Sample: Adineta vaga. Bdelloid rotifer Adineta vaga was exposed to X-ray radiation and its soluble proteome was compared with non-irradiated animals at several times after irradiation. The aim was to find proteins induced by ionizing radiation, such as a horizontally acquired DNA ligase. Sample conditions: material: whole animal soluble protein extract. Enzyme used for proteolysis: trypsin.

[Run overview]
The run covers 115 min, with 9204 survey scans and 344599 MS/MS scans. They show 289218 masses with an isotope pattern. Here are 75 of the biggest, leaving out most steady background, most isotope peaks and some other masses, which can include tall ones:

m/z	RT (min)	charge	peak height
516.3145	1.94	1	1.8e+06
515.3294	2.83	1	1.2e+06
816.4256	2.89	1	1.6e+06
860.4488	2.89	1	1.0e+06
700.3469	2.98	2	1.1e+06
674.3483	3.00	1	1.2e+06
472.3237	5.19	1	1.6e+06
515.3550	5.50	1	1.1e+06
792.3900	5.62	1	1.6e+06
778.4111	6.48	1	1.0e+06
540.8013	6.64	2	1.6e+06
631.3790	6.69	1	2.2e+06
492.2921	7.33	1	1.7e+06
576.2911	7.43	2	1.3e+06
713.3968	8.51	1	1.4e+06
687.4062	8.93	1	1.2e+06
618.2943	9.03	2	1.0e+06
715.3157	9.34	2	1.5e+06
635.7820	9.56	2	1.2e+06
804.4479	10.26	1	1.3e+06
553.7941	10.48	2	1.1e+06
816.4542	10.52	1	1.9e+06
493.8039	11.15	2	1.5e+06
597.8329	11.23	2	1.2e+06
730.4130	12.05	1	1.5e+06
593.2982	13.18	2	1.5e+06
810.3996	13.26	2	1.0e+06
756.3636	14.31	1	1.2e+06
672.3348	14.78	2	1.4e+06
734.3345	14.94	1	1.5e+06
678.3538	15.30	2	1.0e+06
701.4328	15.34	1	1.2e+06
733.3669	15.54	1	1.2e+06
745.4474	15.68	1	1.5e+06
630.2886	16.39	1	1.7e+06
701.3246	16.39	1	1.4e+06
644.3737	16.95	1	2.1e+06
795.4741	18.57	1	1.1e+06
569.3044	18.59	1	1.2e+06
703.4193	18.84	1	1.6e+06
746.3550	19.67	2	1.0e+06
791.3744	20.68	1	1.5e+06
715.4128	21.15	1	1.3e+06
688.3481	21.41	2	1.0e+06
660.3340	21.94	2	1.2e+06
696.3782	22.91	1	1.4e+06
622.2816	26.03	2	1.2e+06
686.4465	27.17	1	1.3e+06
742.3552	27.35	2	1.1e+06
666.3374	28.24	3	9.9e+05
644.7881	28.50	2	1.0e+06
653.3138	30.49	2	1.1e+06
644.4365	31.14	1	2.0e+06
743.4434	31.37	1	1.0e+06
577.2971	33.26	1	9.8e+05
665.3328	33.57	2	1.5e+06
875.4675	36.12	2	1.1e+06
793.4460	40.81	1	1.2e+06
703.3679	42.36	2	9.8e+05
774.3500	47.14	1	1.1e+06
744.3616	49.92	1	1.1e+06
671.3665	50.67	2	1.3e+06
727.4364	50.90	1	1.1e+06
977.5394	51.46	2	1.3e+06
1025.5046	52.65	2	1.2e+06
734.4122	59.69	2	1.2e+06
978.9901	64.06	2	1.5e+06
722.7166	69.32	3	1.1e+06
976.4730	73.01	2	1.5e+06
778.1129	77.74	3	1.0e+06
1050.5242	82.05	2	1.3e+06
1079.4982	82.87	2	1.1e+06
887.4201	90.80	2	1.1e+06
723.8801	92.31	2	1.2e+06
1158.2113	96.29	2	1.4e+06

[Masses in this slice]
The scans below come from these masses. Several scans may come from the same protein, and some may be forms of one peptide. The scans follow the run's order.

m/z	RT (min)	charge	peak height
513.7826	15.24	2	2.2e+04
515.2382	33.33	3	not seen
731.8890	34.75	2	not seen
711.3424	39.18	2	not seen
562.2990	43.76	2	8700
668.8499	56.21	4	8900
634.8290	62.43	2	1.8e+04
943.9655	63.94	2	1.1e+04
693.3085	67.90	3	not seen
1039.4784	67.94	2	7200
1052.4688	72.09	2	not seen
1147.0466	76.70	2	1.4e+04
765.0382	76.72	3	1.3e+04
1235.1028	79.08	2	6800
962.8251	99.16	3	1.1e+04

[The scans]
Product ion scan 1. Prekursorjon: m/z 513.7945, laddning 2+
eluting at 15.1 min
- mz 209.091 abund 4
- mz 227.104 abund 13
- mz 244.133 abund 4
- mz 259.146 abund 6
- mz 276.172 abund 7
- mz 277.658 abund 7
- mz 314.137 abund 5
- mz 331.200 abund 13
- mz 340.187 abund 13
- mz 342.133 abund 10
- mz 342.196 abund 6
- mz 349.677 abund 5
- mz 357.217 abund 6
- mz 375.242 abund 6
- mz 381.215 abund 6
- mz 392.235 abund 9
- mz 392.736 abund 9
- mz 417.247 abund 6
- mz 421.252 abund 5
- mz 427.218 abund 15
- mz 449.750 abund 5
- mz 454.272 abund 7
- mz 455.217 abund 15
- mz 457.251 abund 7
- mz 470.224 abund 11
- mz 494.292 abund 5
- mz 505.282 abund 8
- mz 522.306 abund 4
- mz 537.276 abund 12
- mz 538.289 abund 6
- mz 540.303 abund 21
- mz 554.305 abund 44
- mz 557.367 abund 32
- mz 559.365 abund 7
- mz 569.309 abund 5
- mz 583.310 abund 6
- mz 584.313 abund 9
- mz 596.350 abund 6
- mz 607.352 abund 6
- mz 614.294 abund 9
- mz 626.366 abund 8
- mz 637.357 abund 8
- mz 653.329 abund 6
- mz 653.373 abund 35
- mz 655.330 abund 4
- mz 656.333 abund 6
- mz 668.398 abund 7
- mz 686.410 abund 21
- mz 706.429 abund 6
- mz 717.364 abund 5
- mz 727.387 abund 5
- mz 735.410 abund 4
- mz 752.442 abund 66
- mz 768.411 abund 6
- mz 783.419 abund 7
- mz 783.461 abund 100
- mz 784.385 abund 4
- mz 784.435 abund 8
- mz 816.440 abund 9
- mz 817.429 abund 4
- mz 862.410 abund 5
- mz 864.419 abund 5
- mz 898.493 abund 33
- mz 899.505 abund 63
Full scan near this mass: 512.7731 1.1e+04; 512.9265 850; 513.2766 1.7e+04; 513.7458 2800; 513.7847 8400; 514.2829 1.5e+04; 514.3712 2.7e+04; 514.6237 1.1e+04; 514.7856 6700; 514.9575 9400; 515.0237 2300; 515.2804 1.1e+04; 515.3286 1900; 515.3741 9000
Fragment assignments:
ion	m/z
y3 +SPK	331.200
y5 +II	557.367
y6 +E	686.410
y7 +P	783.461
y7++	392.235
y8 +D	898.493
y8++	449.750
b2 +KD	244.133
b4 +PE	470.224
b5 +I	583.310
b7 +IS	783.419
y6-H2O	668.398
b2-NH3	227.104
b6-NH3++	340.187
parent-NH3++	505.282
int(DPE)	342.133
int(DPEI)	455.217
int(PEIIS)	540.303
int(PEIISP)	637.357
Putative IDs:
1. KDPEIISPK, probability 0.99

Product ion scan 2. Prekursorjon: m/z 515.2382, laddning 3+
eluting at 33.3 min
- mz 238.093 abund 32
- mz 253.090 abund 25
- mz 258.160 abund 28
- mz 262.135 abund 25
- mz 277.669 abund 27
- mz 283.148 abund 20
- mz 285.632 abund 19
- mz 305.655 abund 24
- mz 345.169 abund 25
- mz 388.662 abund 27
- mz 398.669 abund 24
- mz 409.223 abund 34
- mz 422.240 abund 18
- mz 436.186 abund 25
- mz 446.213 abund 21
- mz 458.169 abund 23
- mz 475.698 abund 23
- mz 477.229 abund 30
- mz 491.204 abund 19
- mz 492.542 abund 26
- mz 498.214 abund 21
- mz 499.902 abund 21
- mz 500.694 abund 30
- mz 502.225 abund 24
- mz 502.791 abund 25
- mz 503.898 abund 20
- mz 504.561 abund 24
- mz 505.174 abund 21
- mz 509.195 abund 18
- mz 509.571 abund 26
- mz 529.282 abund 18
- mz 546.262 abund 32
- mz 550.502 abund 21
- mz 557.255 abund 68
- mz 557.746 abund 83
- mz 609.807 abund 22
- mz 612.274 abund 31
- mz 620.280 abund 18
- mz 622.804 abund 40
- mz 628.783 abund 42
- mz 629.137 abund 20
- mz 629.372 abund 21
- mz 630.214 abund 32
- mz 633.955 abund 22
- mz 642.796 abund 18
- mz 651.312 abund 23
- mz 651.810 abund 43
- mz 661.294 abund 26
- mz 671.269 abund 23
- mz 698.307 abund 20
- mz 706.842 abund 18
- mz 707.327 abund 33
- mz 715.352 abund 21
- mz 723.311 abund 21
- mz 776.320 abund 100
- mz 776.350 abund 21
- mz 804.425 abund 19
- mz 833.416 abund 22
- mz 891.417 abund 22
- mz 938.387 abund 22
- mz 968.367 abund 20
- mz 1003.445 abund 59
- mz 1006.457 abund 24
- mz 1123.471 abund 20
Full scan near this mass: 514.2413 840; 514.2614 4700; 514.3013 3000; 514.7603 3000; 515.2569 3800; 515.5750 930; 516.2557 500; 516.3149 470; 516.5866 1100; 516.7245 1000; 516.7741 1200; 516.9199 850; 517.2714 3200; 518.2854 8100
Fragment assignments:
ion	m/z
y2 +DK	262.135
y4 +HF	546.262
y5 +D	661.294
y6 +D	776.320
y6++	388.662
y8 +NI	1003.445
y8++	502.225
y10++ +LQ	622.804
y11++ +G	651.312
y12++ +Q	715.352
y12+++	477.229
y9-H2O++	557.255
y9-NH3++	557.746
y11-NH3++	642.796
parent-NH3+++	509.571
Putative IDs:
1. NQGLQNIDDHFDK, probability 0.90

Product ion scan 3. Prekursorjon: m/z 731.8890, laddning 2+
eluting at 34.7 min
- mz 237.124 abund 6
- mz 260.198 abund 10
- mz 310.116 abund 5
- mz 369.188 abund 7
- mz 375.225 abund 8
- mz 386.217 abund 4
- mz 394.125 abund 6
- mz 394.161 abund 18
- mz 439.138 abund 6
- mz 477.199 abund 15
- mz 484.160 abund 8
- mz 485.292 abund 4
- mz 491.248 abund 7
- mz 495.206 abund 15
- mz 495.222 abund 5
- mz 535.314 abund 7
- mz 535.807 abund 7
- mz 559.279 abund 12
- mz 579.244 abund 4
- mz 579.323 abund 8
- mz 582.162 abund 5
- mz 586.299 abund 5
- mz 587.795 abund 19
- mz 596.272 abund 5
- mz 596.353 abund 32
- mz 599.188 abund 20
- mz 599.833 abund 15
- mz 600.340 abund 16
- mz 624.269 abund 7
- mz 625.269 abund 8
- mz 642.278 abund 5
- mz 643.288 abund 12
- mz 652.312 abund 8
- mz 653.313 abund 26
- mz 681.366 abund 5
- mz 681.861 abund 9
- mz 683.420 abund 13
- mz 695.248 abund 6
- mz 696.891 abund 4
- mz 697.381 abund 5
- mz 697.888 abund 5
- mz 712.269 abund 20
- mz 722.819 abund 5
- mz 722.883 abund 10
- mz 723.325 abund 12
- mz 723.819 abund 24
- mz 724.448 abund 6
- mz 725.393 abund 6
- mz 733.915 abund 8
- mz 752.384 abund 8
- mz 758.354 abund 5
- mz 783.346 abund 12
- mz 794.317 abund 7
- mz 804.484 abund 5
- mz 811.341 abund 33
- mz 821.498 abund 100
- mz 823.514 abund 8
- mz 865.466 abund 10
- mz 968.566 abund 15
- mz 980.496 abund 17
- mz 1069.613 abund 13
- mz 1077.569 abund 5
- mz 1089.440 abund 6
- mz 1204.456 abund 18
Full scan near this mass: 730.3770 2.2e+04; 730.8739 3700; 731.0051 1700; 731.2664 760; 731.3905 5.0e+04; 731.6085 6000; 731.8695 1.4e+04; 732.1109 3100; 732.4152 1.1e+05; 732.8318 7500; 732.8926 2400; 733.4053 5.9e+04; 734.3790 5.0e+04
Fragment assignments:
ion	m/z
y3 +PNR	386.217
y5 +PL	596.353
y6 +K	724.448
y7 +P	821.498
y8 +F	968.566
y9 +T	1069.613
y9++	535.314
y10++ +E	599.833
y11++ +Y	681.366
b3 +TYE	394.161
b4 +T	495.206
b5 +F	642.278
b9	1077.569
y3-NH3	369.188
y5-NH3	579.323
y7-NH3	804.484
b4-H2O	477.199
b5-H2O	624.269
a2	237.124
parent-H2O++	722.883
Putative IDs:
1. TYETFPKPLPNR, probability 0.99

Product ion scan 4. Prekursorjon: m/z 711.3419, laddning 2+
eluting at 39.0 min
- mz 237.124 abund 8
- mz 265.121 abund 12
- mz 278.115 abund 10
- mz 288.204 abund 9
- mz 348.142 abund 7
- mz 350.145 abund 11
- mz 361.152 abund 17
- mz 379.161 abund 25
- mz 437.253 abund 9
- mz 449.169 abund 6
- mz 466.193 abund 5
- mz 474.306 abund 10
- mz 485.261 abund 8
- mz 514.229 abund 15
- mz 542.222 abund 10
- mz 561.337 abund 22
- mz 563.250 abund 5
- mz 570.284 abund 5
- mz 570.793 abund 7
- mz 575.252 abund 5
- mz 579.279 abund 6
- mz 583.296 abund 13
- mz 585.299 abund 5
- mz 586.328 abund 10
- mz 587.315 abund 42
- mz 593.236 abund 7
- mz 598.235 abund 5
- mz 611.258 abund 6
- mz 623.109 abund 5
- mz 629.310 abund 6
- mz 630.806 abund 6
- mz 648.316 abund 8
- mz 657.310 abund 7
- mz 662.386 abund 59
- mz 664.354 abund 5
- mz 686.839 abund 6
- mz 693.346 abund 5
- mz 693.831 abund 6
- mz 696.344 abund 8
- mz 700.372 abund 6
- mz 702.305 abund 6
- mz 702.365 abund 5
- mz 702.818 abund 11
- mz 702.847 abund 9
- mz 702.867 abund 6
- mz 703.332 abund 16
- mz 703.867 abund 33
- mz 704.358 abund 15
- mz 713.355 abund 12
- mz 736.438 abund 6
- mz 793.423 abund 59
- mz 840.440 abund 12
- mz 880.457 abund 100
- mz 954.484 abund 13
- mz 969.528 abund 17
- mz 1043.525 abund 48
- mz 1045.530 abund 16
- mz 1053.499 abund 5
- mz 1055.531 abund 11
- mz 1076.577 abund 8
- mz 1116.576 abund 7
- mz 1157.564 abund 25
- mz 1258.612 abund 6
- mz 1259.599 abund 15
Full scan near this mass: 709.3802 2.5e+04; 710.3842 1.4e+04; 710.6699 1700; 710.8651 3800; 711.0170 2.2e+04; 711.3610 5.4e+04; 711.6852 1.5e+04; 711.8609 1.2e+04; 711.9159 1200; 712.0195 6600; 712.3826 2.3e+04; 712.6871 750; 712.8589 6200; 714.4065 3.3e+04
Fragment assignments:
ion	m/z
y2 +IR	288.204
y4 +SV	474.306
y5 +S	561.337
y6 +T	662.386
y7 +M	793.423
y8 +S	880.457
y9 +Y	1043.525
y10 +N	1157.564
y10++	579.279
y11 +T	1258.612
b2 +YT	265.121
b3 +N	379.161
b4 +Y	542.222
y10-H2O++	570.284
b3-H2O	361.152
a2	237.124
a4	514.229
parent-NH3++	702.818
int(NY)	278.115
int(TNYS)	466.193
Putative IDs:
1. YTNYSMTSSVIR, probability 0.99

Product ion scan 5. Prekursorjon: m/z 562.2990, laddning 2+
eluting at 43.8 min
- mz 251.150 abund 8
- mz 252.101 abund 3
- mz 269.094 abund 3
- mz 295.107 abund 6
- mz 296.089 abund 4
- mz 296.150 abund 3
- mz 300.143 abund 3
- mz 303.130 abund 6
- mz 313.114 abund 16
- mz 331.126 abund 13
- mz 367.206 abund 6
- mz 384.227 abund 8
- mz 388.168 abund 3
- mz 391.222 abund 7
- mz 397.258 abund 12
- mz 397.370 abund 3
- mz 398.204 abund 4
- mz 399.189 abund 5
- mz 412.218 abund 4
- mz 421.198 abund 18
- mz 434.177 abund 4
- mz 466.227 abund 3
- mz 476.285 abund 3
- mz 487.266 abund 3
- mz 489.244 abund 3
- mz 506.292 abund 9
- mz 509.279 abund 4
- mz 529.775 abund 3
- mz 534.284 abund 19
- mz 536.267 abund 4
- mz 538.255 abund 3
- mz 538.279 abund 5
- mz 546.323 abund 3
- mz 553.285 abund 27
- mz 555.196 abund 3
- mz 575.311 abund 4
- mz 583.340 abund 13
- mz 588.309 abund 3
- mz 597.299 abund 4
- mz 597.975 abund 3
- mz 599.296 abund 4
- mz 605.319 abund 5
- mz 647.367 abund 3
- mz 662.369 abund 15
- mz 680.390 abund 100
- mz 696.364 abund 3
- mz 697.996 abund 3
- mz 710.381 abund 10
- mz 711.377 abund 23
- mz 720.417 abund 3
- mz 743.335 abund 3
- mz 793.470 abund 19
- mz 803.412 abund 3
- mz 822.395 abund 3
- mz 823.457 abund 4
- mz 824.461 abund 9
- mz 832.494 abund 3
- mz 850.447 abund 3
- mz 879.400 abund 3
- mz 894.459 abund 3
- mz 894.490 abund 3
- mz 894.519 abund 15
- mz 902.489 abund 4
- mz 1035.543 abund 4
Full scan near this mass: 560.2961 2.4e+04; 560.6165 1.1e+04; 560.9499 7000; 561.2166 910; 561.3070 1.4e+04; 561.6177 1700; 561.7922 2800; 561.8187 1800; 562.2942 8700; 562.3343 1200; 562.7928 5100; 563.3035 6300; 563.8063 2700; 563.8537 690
Fragment assignments:
ion	m/z
y3 +HLK	397.258
y4 +W	583.340
y5 +P	680.390
y6 +I	793.470
y7 +T	894.519
b3 +DNT	331.126
b8++	489.244
b3-H2O	313.114
a3	303.130
parent-H2O++	553.285
int(HL)	251.150
int(PWH)	421.198
int(IPWH)	534.284
Putative IDs:
1. DNTIPWHLK, probability 0.95

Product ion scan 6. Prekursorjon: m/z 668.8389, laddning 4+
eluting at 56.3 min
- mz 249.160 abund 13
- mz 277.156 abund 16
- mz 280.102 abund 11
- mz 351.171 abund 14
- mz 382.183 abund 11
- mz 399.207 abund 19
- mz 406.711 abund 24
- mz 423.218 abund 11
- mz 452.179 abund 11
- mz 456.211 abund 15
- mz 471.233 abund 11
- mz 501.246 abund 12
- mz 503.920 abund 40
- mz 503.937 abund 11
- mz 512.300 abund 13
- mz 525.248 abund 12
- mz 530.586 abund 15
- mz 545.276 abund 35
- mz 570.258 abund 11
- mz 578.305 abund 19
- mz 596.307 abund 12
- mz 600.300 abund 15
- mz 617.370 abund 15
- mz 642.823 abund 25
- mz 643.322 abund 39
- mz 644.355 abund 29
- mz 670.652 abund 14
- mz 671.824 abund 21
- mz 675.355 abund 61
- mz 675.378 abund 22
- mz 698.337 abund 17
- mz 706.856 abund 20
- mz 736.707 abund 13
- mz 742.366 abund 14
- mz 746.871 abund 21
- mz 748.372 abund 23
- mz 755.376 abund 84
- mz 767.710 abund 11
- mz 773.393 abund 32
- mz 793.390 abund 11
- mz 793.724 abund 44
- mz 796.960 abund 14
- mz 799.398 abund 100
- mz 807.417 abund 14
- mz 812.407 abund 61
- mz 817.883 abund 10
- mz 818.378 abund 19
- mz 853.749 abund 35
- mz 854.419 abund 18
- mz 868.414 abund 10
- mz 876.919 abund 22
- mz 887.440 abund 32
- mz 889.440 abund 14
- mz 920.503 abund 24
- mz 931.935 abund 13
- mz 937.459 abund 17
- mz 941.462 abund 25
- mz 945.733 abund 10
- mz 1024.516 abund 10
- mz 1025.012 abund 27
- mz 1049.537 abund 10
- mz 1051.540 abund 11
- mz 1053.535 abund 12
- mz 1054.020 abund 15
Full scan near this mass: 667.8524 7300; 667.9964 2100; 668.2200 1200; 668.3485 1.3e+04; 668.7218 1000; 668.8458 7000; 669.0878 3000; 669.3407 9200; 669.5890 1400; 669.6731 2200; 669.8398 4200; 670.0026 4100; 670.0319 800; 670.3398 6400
Fragment assignments:
ion	m/z
y3 +SHR	399.207
y4 +I	512.300
y5 +Y	675.355
y6 +H	812.407
y6++	406.711
y7 +E	941.462
y7++	471.233
y9++ +TI	578.305
y10++ +E	642.823
y11++ +Q	706.856
y12++ +P	755.376
y12+++	503.920
y14++ +EN	876.919
y17++ +PVV	1024.516
y21+++	799.398
y22+++ +Y	853.749
b2 +IY	277.156
b9	920.503
b10 +E	1049.537
y3-NH3	382.183
y11-NH3++	698.337
y12-NH3++	746.871
y14-NH3++	868.414
a2	249.160
int(PQET)	456.211
int(HYIS)	501.246
y10++ isotope	643.322
Putative IDs:
1. IYPGHGPVVENPQETIEHYISHR, probability 0.99

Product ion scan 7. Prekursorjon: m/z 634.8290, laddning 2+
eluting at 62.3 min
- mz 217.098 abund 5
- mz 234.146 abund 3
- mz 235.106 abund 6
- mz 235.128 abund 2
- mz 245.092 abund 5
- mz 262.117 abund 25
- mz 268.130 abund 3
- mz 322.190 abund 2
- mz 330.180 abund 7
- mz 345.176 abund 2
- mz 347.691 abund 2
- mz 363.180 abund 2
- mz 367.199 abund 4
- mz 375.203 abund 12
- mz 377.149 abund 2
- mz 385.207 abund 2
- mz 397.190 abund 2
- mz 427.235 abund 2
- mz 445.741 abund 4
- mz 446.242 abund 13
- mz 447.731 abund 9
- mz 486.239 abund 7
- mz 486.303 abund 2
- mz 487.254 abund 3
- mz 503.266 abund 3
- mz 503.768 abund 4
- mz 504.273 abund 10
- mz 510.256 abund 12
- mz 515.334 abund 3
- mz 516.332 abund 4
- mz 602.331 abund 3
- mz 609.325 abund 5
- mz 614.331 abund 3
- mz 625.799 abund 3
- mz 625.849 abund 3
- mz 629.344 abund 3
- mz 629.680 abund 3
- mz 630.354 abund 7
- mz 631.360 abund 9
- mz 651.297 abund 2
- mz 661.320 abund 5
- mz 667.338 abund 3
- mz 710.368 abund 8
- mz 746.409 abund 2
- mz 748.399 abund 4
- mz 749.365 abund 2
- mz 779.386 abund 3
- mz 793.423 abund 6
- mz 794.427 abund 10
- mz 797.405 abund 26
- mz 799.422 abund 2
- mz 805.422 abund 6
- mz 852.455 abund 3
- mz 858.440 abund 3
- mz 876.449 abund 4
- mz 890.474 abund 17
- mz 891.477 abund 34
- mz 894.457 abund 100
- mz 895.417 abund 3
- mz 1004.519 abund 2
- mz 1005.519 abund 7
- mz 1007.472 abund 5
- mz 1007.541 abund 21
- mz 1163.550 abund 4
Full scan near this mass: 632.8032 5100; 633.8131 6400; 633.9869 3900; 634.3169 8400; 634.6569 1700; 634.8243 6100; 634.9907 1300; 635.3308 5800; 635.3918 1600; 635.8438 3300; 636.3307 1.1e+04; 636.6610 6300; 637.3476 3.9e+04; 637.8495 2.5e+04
Fragment assignments:
ion	m/z
y2 +SK	234.146
y4 +FE	510.256
y5 +V	609.325
y6 +T	710.368
y7 +S	797.405
y8 +P	894.457
y8++	447.731
y9 +L	1007.541
y9++	504.273
b2 +FN	262.117
b3 +L	375.203
y3-H2O	345.176
y7-H2O	779.386
y8-H2O	876.449
b2-NH3	245.092
int(PSTV)	385.207
int(PSTVFE)	661.320
Putative IDs:
1. FNLPSTVFESK, probability 0.99
Likely interfering peptide: DFNPYDQLVR [z=2] - b3 377.149, y5 630.354, y6 793.423, y7 890.474, y8 1004.519

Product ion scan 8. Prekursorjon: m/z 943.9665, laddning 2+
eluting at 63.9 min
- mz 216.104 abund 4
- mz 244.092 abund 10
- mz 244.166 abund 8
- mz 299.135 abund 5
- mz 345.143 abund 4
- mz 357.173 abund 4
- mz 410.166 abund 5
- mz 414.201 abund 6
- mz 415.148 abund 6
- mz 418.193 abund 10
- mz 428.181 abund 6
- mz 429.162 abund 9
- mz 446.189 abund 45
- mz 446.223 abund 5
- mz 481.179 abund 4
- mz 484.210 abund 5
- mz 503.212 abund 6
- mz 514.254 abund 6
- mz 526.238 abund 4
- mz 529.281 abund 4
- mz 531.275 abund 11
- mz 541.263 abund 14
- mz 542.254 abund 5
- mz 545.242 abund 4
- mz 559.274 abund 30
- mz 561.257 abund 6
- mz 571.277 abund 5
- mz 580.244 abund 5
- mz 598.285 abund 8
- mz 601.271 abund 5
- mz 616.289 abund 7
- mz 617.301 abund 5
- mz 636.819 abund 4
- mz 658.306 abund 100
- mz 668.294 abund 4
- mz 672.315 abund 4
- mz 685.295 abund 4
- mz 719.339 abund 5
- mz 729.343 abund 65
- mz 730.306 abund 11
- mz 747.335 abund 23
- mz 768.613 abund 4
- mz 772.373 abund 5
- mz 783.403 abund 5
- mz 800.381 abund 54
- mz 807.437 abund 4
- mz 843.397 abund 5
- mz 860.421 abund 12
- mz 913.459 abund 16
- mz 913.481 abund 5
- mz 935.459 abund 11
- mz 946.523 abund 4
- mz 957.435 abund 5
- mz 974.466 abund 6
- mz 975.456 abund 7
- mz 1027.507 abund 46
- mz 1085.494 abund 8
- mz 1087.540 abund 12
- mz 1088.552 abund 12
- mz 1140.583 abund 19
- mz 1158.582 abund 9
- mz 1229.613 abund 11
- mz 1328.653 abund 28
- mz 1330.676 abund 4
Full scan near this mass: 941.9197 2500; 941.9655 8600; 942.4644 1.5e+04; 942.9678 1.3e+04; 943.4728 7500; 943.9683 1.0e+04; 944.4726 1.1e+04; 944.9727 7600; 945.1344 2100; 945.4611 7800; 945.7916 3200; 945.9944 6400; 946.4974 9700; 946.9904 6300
Fragment assignments:
ion	m/z
y2 +PK	244.166
y4 +SD	446.223
y5 +D	561.257
y6 +P	658.306
y7 +A	729.343
y8 +A	800.381
y9 +L	913.459
y10 +N	1027.507
y10++	514.254
y11 +L	1140.583
y13 +GM	1328.653
b4	446.189
b5 +I	559.274
b6 +G	616.289
b7 +M	747.335
b8 +L	860.421
b9 +N	974.466
b10 +L	1087.540
b11 +A	1158.582
b12 +A	1229.613
b3-H2O	299.135
b4-H2O	428.181
b4-NH3	429.162
b5-H2O	541.263
b6-H2O	598.285
b7-NH3	730.306
b8-NH3	843.397
b9-NH3	957.435
a4	418.193
a5	531.275
a7	719.339
parent-NH3++	935.459
int(NE)	244.092
int(TNE)	345.143
int(NEIG)	414.201
int(PDSD)	415.148
b10 isotope	1088.552
Putative IDs:
1. TTNEIGMLNLAAPDSDPK, probability 0.99

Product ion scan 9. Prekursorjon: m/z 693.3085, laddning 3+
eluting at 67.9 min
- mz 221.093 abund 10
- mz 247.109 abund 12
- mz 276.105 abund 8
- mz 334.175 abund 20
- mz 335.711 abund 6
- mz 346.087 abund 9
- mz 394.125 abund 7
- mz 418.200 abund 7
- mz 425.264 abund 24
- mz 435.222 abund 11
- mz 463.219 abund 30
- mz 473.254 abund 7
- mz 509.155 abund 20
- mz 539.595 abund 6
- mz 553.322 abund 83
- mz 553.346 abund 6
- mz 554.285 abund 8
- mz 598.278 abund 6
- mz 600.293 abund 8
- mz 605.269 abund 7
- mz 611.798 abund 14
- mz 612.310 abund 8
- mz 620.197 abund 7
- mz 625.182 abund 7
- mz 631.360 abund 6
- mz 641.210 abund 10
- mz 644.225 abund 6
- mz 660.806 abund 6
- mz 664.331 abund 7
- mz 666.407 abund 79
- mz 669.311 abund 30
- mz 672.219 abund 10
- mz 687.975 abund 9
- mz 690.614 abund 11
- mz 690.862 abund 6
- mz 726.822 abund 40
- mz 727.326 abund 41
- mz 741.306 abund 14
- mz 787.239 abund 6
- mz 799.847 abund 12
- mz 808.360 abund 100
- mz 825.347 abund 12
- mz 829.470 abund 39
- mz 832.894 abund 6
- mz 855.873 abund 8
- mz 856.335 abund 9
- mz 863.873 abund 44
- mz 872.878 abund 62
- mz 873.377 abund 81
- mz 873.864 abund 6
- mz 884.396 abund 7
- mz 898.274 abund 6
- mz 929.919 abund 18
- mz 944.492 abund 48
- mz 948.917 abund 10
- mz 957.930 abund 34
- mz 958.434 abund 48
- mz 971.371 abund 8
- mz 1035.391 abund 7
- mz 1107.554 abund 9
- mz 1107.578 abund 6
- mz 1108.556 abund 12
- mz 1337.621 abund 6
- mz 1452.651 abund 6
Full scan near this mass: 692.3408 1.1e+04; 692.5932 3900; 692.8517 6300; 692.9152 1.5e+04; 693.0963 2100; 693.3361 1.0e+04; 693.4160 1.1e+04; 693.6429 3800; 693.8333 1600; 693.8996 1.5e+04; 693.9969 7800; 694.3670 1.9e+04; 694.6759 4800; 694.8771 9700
Fragment assignments: no assignments
Putative IDs: not identified

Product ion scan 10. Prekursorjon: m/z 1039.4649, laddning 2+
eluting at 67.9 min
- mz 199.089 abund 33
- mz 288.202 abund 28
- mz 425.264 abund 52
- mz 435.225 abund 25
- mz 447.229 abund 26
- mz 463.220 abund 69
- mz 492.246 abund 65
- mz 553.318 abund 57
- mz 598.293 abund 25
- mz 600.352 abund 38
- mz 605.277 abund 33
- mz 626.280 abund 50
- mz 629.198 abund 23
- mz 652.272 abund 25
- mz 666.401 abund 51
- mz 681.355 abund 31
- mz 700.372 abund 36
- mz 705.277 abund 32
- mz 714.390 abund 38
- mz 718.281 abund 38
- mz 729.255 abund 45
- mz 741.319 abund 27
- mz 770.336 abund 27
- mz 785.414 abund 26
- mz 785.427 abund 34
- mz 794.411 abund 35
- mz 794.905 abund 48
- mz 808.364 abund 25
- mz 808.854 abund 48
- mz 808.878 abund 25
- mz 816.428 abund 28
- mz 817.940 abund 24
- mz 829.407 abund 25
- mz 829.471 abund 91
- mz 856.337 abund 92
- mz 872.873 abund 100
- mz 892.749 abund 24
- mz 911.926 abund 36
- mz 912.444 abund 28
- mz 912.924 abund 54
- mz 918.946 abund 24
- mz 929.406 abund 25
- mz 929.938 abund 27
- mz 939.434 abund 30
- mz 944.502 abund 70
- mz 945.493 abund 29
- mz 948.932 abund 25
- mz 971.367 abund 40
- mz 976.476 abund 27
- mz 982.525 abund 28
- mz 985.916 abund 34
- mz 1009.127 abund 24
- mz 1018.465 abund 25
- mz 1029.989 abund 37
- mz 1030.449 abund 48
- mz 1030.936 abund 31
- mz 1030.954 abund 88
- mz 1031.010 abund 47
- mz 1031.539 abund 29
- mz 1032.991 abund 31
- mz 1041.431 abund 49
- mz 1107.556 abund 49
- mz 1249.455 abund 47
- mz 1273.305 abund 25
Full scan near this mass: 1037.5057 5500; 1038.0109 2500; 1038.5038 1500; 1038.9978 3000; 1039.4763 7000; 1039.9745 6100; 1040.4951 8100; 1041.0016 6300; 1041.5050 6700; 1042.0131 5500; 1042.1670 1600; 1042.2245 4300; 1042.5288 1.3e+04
Fragment assignments: no assignments
Putative IDs: not identified

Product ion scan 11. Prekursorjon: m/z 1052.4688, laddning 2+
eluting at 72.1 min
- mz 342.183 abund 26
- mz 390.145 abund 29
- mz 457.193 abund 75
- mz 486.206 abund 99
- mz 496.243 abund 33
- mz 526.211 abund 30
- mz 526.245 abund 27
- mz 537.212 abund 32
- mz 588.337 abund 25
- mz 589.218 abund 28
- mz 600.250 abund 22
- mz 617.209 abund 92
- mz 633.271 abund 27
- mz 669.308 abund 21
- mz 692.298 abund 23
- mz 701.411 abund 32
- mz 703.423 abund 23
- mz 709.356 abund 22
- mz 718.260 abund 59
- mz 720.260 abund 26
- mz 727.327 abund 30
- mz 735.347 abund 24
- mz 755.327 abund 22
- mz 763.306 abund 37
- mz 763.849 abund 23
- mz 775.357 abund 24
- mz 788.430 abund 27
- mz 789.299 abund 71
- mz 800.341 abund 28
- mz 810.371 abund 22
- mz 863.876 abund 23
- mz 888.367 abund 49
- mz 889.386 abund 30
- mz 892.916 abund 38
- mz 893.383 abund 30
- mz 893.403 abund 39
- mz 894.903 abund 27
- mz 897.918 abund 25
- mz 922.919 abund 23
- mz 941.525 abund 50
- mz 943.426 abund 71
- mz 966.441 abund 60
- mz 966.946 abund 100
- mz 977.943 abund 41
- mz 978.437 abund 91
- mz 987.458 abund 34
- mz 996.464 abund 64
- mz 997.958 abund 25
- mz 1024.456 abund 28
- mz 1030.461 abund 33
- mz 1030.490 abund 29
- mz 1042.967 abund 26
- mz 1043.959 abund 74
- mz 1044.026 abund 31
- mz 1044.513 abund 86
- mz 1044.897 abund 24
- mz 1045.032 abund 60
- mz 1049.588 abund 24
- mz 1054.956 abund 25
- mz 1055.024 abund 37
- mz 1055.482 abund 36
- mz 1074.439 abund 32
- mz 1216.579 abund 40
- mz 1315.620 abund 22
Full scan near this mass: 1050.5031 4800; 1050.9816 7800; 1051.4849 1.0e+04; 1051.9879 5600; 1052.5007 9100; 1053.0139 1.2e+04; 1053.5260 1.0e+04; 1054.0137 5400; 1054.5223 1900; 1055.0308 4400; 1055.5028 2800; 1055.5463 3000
Fragment assignments:
ion	m/z
y6	709.356
y9 +SSF	1030.490
y10 +W	1216.579
y11 +V	1315.620
y15++	892.916
y16++ +F	966.441
b5	617.209
b6 +T	718.260
b7 +A	789.299
b8 +V	888.367
b9 +W	1074.439
y13-H2O++	735.347
a5	589.218
parent-NH3++	1043.959
y16++ isotope	966.946
Putative IDs:
1. GDFHC[+57.0215]TAVWSSFDVSNFK, probability 0.90

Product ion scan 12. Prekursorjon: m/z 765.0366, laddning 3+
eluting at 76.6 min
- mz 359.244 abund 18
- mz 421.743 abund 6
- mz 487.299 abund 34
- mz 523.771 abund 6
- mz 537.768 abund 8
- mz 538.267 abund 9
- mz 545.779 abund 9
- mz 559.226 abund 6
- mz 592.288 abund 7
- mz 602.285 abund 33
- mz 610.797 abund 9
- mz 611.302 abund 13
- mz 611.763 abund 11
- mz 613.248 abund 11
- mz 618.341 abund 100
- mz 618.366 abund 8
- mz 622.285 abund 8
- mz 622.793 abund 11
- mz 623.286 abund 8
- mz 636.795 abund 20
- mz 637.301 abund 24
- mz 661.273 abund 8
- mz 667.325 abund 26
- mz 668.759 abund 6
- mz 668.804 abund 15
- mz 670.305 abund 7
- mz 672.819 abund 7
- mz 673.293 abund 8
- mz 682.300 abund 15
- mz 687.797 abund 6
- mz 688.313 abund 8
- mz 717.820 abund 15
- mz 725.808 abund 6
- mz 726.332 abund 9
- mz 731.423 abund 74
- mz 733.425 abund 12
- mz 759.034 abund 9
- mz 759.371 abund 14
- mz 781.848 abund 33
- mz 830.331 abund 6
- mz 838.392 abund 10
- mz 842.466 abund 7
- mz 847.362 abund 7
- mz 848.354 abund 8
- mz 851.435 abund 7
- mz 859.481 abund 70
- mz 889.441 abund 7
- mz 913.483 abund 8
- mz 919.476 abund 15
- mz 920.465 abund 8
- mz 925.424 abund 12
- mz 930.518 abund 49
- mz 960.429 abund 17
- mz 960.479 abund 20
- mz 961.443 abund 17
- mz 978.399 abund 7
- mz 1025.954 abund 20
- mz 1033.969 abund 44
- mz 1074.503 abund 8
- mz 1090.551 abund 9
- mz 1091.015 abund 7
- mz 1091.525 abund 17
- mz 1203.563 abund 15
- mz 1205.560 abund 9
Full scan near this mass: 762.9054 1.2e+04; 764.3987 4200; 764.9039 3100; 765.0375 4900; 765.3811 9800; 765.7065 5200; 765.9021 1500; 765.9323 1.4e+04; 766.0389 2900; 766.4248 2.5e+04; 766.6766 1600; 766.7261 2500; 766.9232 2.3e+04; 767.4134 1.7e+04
Fragment assignments:
ion	m/z
y3 +LAR	359.244
y4 +Q	487.299
y5 +M	618.341
y6 +L	731.423
y7 +Q	859.481
y8 +A	930.518
y9 +C[+57.0215]	1090.551
y9++	545.779
y11++ +NE	667.325
y16++	960.429
y17++ +F	1033.969
b7	889.441
b8 +A	960.479
b9++ +N	537.768
b10 +E	1203.563
b10++	602.285
b11++ +C[+57.0215]	682.300
b12++ +A	717.820
b13++ +Q	781.848
b14++ +L	838.392
b11-H2O++	673.293
parent-H2O+++	759.034
parent-NH3+++	759.371
b9++ isotope	538.267
Putative IDs:
1. LLFAC[+57.0215]HFANEC[+57.0215]AQLMQLAR, probability 0.99

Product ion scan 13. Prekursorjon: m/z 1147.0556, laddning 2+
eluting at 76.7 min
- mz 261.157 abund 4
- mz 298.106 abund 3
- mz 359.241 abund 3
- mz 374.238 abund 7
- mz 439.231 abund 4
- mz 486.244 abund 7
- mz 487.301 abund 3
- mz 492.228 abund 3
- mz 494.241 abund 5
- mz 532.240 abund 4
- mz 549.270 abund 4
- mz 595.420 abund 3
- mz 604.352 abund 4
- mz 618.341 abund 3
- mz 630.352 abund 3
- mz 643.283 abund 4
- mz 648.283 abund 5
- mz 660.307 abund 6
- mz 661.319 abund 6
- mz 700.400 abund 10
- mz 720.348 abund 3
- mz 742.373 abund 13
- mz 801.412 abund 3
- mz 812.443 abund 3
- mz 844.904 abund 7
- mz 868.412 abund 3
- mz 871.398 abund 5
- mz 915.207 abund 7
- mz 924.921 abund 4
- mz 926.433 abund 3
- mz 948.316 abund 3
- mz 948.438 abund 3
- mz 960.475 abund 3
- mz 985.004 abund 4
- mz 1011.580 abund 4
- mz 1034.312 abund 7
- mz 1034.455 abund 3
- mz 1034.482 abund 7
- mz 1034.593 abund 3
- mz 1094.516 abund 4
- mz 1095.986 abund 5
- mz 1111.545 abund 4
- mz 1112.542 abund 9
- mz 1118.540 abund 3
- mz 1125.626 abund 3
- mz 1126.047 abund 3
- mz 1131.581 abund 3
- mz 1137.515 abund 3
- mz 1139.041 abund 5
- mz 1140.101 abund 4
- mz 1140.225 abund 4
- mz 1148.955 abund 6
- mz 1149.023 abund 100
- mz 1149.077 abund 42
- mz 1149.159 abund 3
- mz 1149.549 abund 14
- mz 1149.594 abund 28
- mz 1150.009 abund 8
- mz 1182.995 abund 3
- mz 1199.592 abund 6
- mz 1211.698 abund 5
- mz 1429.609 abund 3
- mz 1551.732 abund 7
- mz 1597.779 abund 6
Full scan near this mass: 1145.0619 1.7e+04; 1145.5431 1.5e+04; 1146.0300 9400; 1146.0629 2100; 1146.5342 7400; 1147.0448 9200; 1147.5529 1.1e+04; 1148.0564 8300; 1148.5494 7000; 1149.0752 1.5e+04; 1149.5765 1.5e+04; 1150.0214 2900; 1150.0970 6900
Same neutral mass as scan 12, at another charge and at about the same time. Shared peaks include that scan's b8, y3, y4 and y5.
Fragment assignments:
ion	m/z
y3 +LAR	359.241
y4 +Q	487.301
y5 +M	618.341
y13	1551.732
y14++ +H	844.904
y15++ +C[+57.0215]	924.921
b3 +LLF	374.238
b6 +AC[+57.0215]H	742.373
b8 +FA	960.475
Putative IDs:
1. LLFAC[+57.0215]HFANEC[+57.0215]AQLMQLAR, probability 0.90

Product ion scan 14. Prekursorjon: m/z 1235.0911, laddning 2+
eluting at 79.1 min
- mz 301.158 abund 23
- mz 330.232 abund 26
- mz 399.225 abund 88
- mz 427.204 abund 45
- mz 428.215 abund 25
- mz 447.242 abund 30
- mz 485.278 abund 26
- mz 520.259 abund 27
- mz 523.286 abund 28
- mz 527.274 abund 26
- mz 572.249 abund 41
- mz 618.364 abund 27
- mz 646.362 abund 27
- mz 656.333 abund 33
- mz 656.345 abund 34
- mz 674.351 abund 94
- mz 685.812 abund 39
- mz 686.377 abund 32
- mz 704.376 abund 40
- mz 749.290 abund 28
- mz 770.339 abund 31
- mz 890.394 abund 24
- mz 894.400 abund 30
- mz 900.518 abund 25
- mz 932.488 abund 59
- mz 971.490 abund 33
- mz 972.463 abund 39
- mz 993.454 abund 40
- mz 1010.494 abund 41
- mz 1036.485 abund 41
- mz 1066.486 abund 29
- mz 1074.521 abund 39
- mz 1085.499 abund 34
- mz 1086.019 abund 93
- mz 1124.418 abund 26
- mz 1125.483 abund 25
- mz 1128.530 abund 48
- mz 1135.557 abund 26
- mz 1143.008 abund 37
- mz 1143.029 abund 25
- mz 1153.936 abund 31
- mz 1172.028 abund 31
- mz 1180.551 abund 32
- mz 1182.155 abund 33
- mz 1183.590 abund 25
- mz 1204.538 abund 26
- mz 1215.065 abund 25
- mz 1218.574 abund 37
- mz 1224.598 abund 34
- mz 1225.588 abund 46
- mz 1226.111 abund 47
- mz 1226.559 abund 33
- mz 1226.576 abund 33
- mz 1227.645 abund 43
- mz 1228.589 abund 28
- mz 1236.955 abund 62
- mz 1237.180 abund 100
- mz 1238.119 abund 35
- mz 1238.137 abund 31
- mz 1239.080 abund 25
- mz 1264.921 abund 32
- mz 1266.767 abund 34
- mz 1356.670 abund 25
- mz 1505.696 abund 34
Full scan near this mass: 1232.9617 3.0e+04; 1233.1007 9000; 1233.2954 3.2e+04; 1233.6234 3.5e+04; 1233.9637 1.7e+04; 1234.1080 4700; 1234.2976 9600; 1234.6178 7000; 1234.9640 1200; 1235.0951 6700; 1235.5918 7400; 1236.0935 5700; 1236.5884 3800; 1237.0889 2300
Fragment assignments: no assignments
Putative IDs: no reliable match

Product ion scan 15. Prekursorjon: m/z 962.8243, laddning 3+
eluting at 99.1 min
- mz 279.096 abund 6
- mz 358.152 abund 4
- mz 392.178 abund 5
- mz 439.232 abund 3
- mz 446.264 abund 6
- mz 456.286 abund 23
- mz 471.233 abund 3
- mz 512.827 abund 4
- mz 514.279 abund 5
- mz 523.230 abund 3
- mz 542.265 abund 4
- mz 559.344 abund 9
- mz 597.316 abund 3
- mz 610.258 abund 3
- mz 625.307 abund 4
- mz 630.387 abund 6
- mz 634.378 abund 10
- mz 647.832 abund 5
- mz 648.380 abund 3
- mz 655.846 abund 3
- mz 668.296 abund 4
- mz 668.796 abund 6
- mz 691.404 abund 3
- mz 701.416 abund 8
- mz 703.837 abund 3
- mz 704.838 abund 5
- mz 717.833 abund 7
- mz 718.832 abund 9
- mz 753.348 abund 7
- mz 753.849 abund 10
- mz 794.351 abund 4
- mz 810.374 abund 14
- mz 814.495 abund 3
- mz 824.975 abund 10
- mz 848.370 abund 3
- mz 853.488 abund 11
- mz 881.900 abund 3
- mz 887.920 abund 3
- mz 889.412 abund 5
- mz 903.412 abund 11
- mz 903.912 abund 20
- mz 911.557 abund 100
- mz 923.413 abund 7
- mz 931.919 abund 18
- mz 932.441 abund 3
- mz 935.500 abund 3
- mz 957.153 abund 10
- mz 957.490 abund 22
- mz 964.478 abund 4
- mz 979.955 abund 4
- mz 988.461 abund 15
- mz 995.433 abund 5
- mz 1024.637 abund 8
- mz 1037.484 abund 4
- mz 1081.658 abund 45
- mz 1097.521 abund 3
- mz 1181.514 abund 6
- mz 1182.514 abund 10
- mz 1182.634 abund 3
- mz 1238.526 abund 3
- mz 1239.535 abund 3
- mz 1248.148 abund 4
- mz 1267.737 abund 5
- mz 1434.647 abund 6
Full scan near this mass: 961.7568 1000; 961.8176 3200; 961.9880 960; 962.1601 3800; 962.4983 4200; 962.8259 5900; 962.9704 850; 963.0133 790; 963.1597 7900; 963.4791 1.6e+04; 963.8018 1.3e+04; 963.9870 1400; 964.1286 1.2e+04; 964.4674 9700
Fragment assignments:
ion	m/z
y4	446.264
y5 +L	559.344
y6 +A	630.387
y7 +A	701.416
y8 +L	814.495
y9 +P	911.557
y9++	456.286
y10 +L	1024.637
y10++	512.827
y11 +G	1081.658
y12 +W	1267.737
y12++	634.378
y13++ +N	691.404
y16++ +PVA	824.975
y17++ +G	853.488
y22++	1182.634
y23++ +M	1248.148
b2 +DY	279.096
b3 +L	392.178
b4 +M	523.230
b5 +S	610.258
b7 +TH	848.370
b8 +F	995.433
b9 +W	1181.514
b10 +G	1238.526
b11++ +P	668.296
b12 +V	1434.647
b12++	717.833
b13++ +A	753.348
b14++ +N	810.374
b15++ +W	903.412
b16++ +G	931.919
b17++ +L	988.461
b16-NH3++	923.413
b17-NH3++	979.955
parent-NH3+++	957.153
int(NWG)	358.152
int(VANW)	471.233
int(PVANWG)	625.307
b11++ isotope	668.796
b13++ isotope	753.849
b15++ isotope	903.912
parent-NH3+++ isotope	957.490
b10 isotope	1239.535
Putative IDs:
1. DYLMSTHFWGPVANWGLPLAALADLK, probability 0.90
2. DYLMSTHFWGPVANWGLPLAAIADLK, probability 0.10
Mass alone cannot separate the I and L versions.

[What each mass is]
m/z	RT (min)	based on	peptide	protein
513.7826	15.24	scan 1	KDPEIISPK	Mitochondrial pyruvate carrier (A0A814BDP2)
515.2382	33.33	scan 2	NQGLQNIDDHFDK	Protein LTV1 homolog (A0A815CN26)
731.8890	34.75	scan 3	TYETFPKPLPNR	dihydrofolate reductase (A0A815WRT3)
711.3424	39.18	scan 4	YTNYSMTSSVIR	Protein LTV1 homolog (A0A815CN26)
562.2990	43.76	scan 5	DNTIPWHLK	dihydrofolate reductase (A0A815WRT3)
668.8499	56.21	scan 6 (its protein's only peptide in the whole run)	IYPGHGPVVENPQETIEHYISHR	Metallo-beta-lactamase domain-containing protein (A0A819C267) (rests on one peptide)
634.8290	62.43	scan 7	FNLPSTVFESK	Protein LTV1 homolog (A0A815CN26)
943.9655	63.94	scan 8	TTNEIGMLNLAAPDSDPK	Protein LTV1 homolog (A0A815CN26)
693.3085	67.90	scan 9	not assigned	-
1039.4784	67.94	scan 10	not assigned	-
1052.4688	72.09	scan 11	GDFHC[+57.0215]TAVWSSFDVSNFK	dihydrofolate reductase (A0A815WRT3)
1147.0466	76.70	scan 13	LLFAC[+57.0215]HFANEC[+57.0215]AQLMQLAR	Mitochondrial pyruvate carrier (A0A814BDP2)
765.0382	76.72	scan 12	LLFAC[+57.0215]HFANEC[+57.0215]AQLMQLAR	Mitochondrial pyruvate carrier (A0A814BDP2)
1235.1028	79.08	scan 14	not assigned	-
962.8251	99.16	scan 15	DYLMSTHFWGPVANWGLPLAALADLK	a variant or close relative of Mitochondrial pyruvate carrier (A0A814BDP2)

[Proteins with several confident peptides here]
- Scans 1, 12, 13 and 15: 3 peptides of Mitochondrial pyruvate carrier (EDS130_LOCUS10990, A0A814BDP2, Adineta ricciae) or of its close relatives.
- Scans 2, 4, 7 and 8: 4 peptides of Protein LTV1 homolog (EDS130_LOCUS29818, A0A815CN26, Adineta ricciae). These scans cover residues 125-153, 265-276 and 278-290 of its 507 residues.
- Scans 3, 5 and 11: 3 peptides of dihydrofolate reductase (XAT740_LOCUS43021, A0A815WRT3, Adineta ricciae). These scans cover residues 21-29, 57-68 and 137-154 of its 192 residues.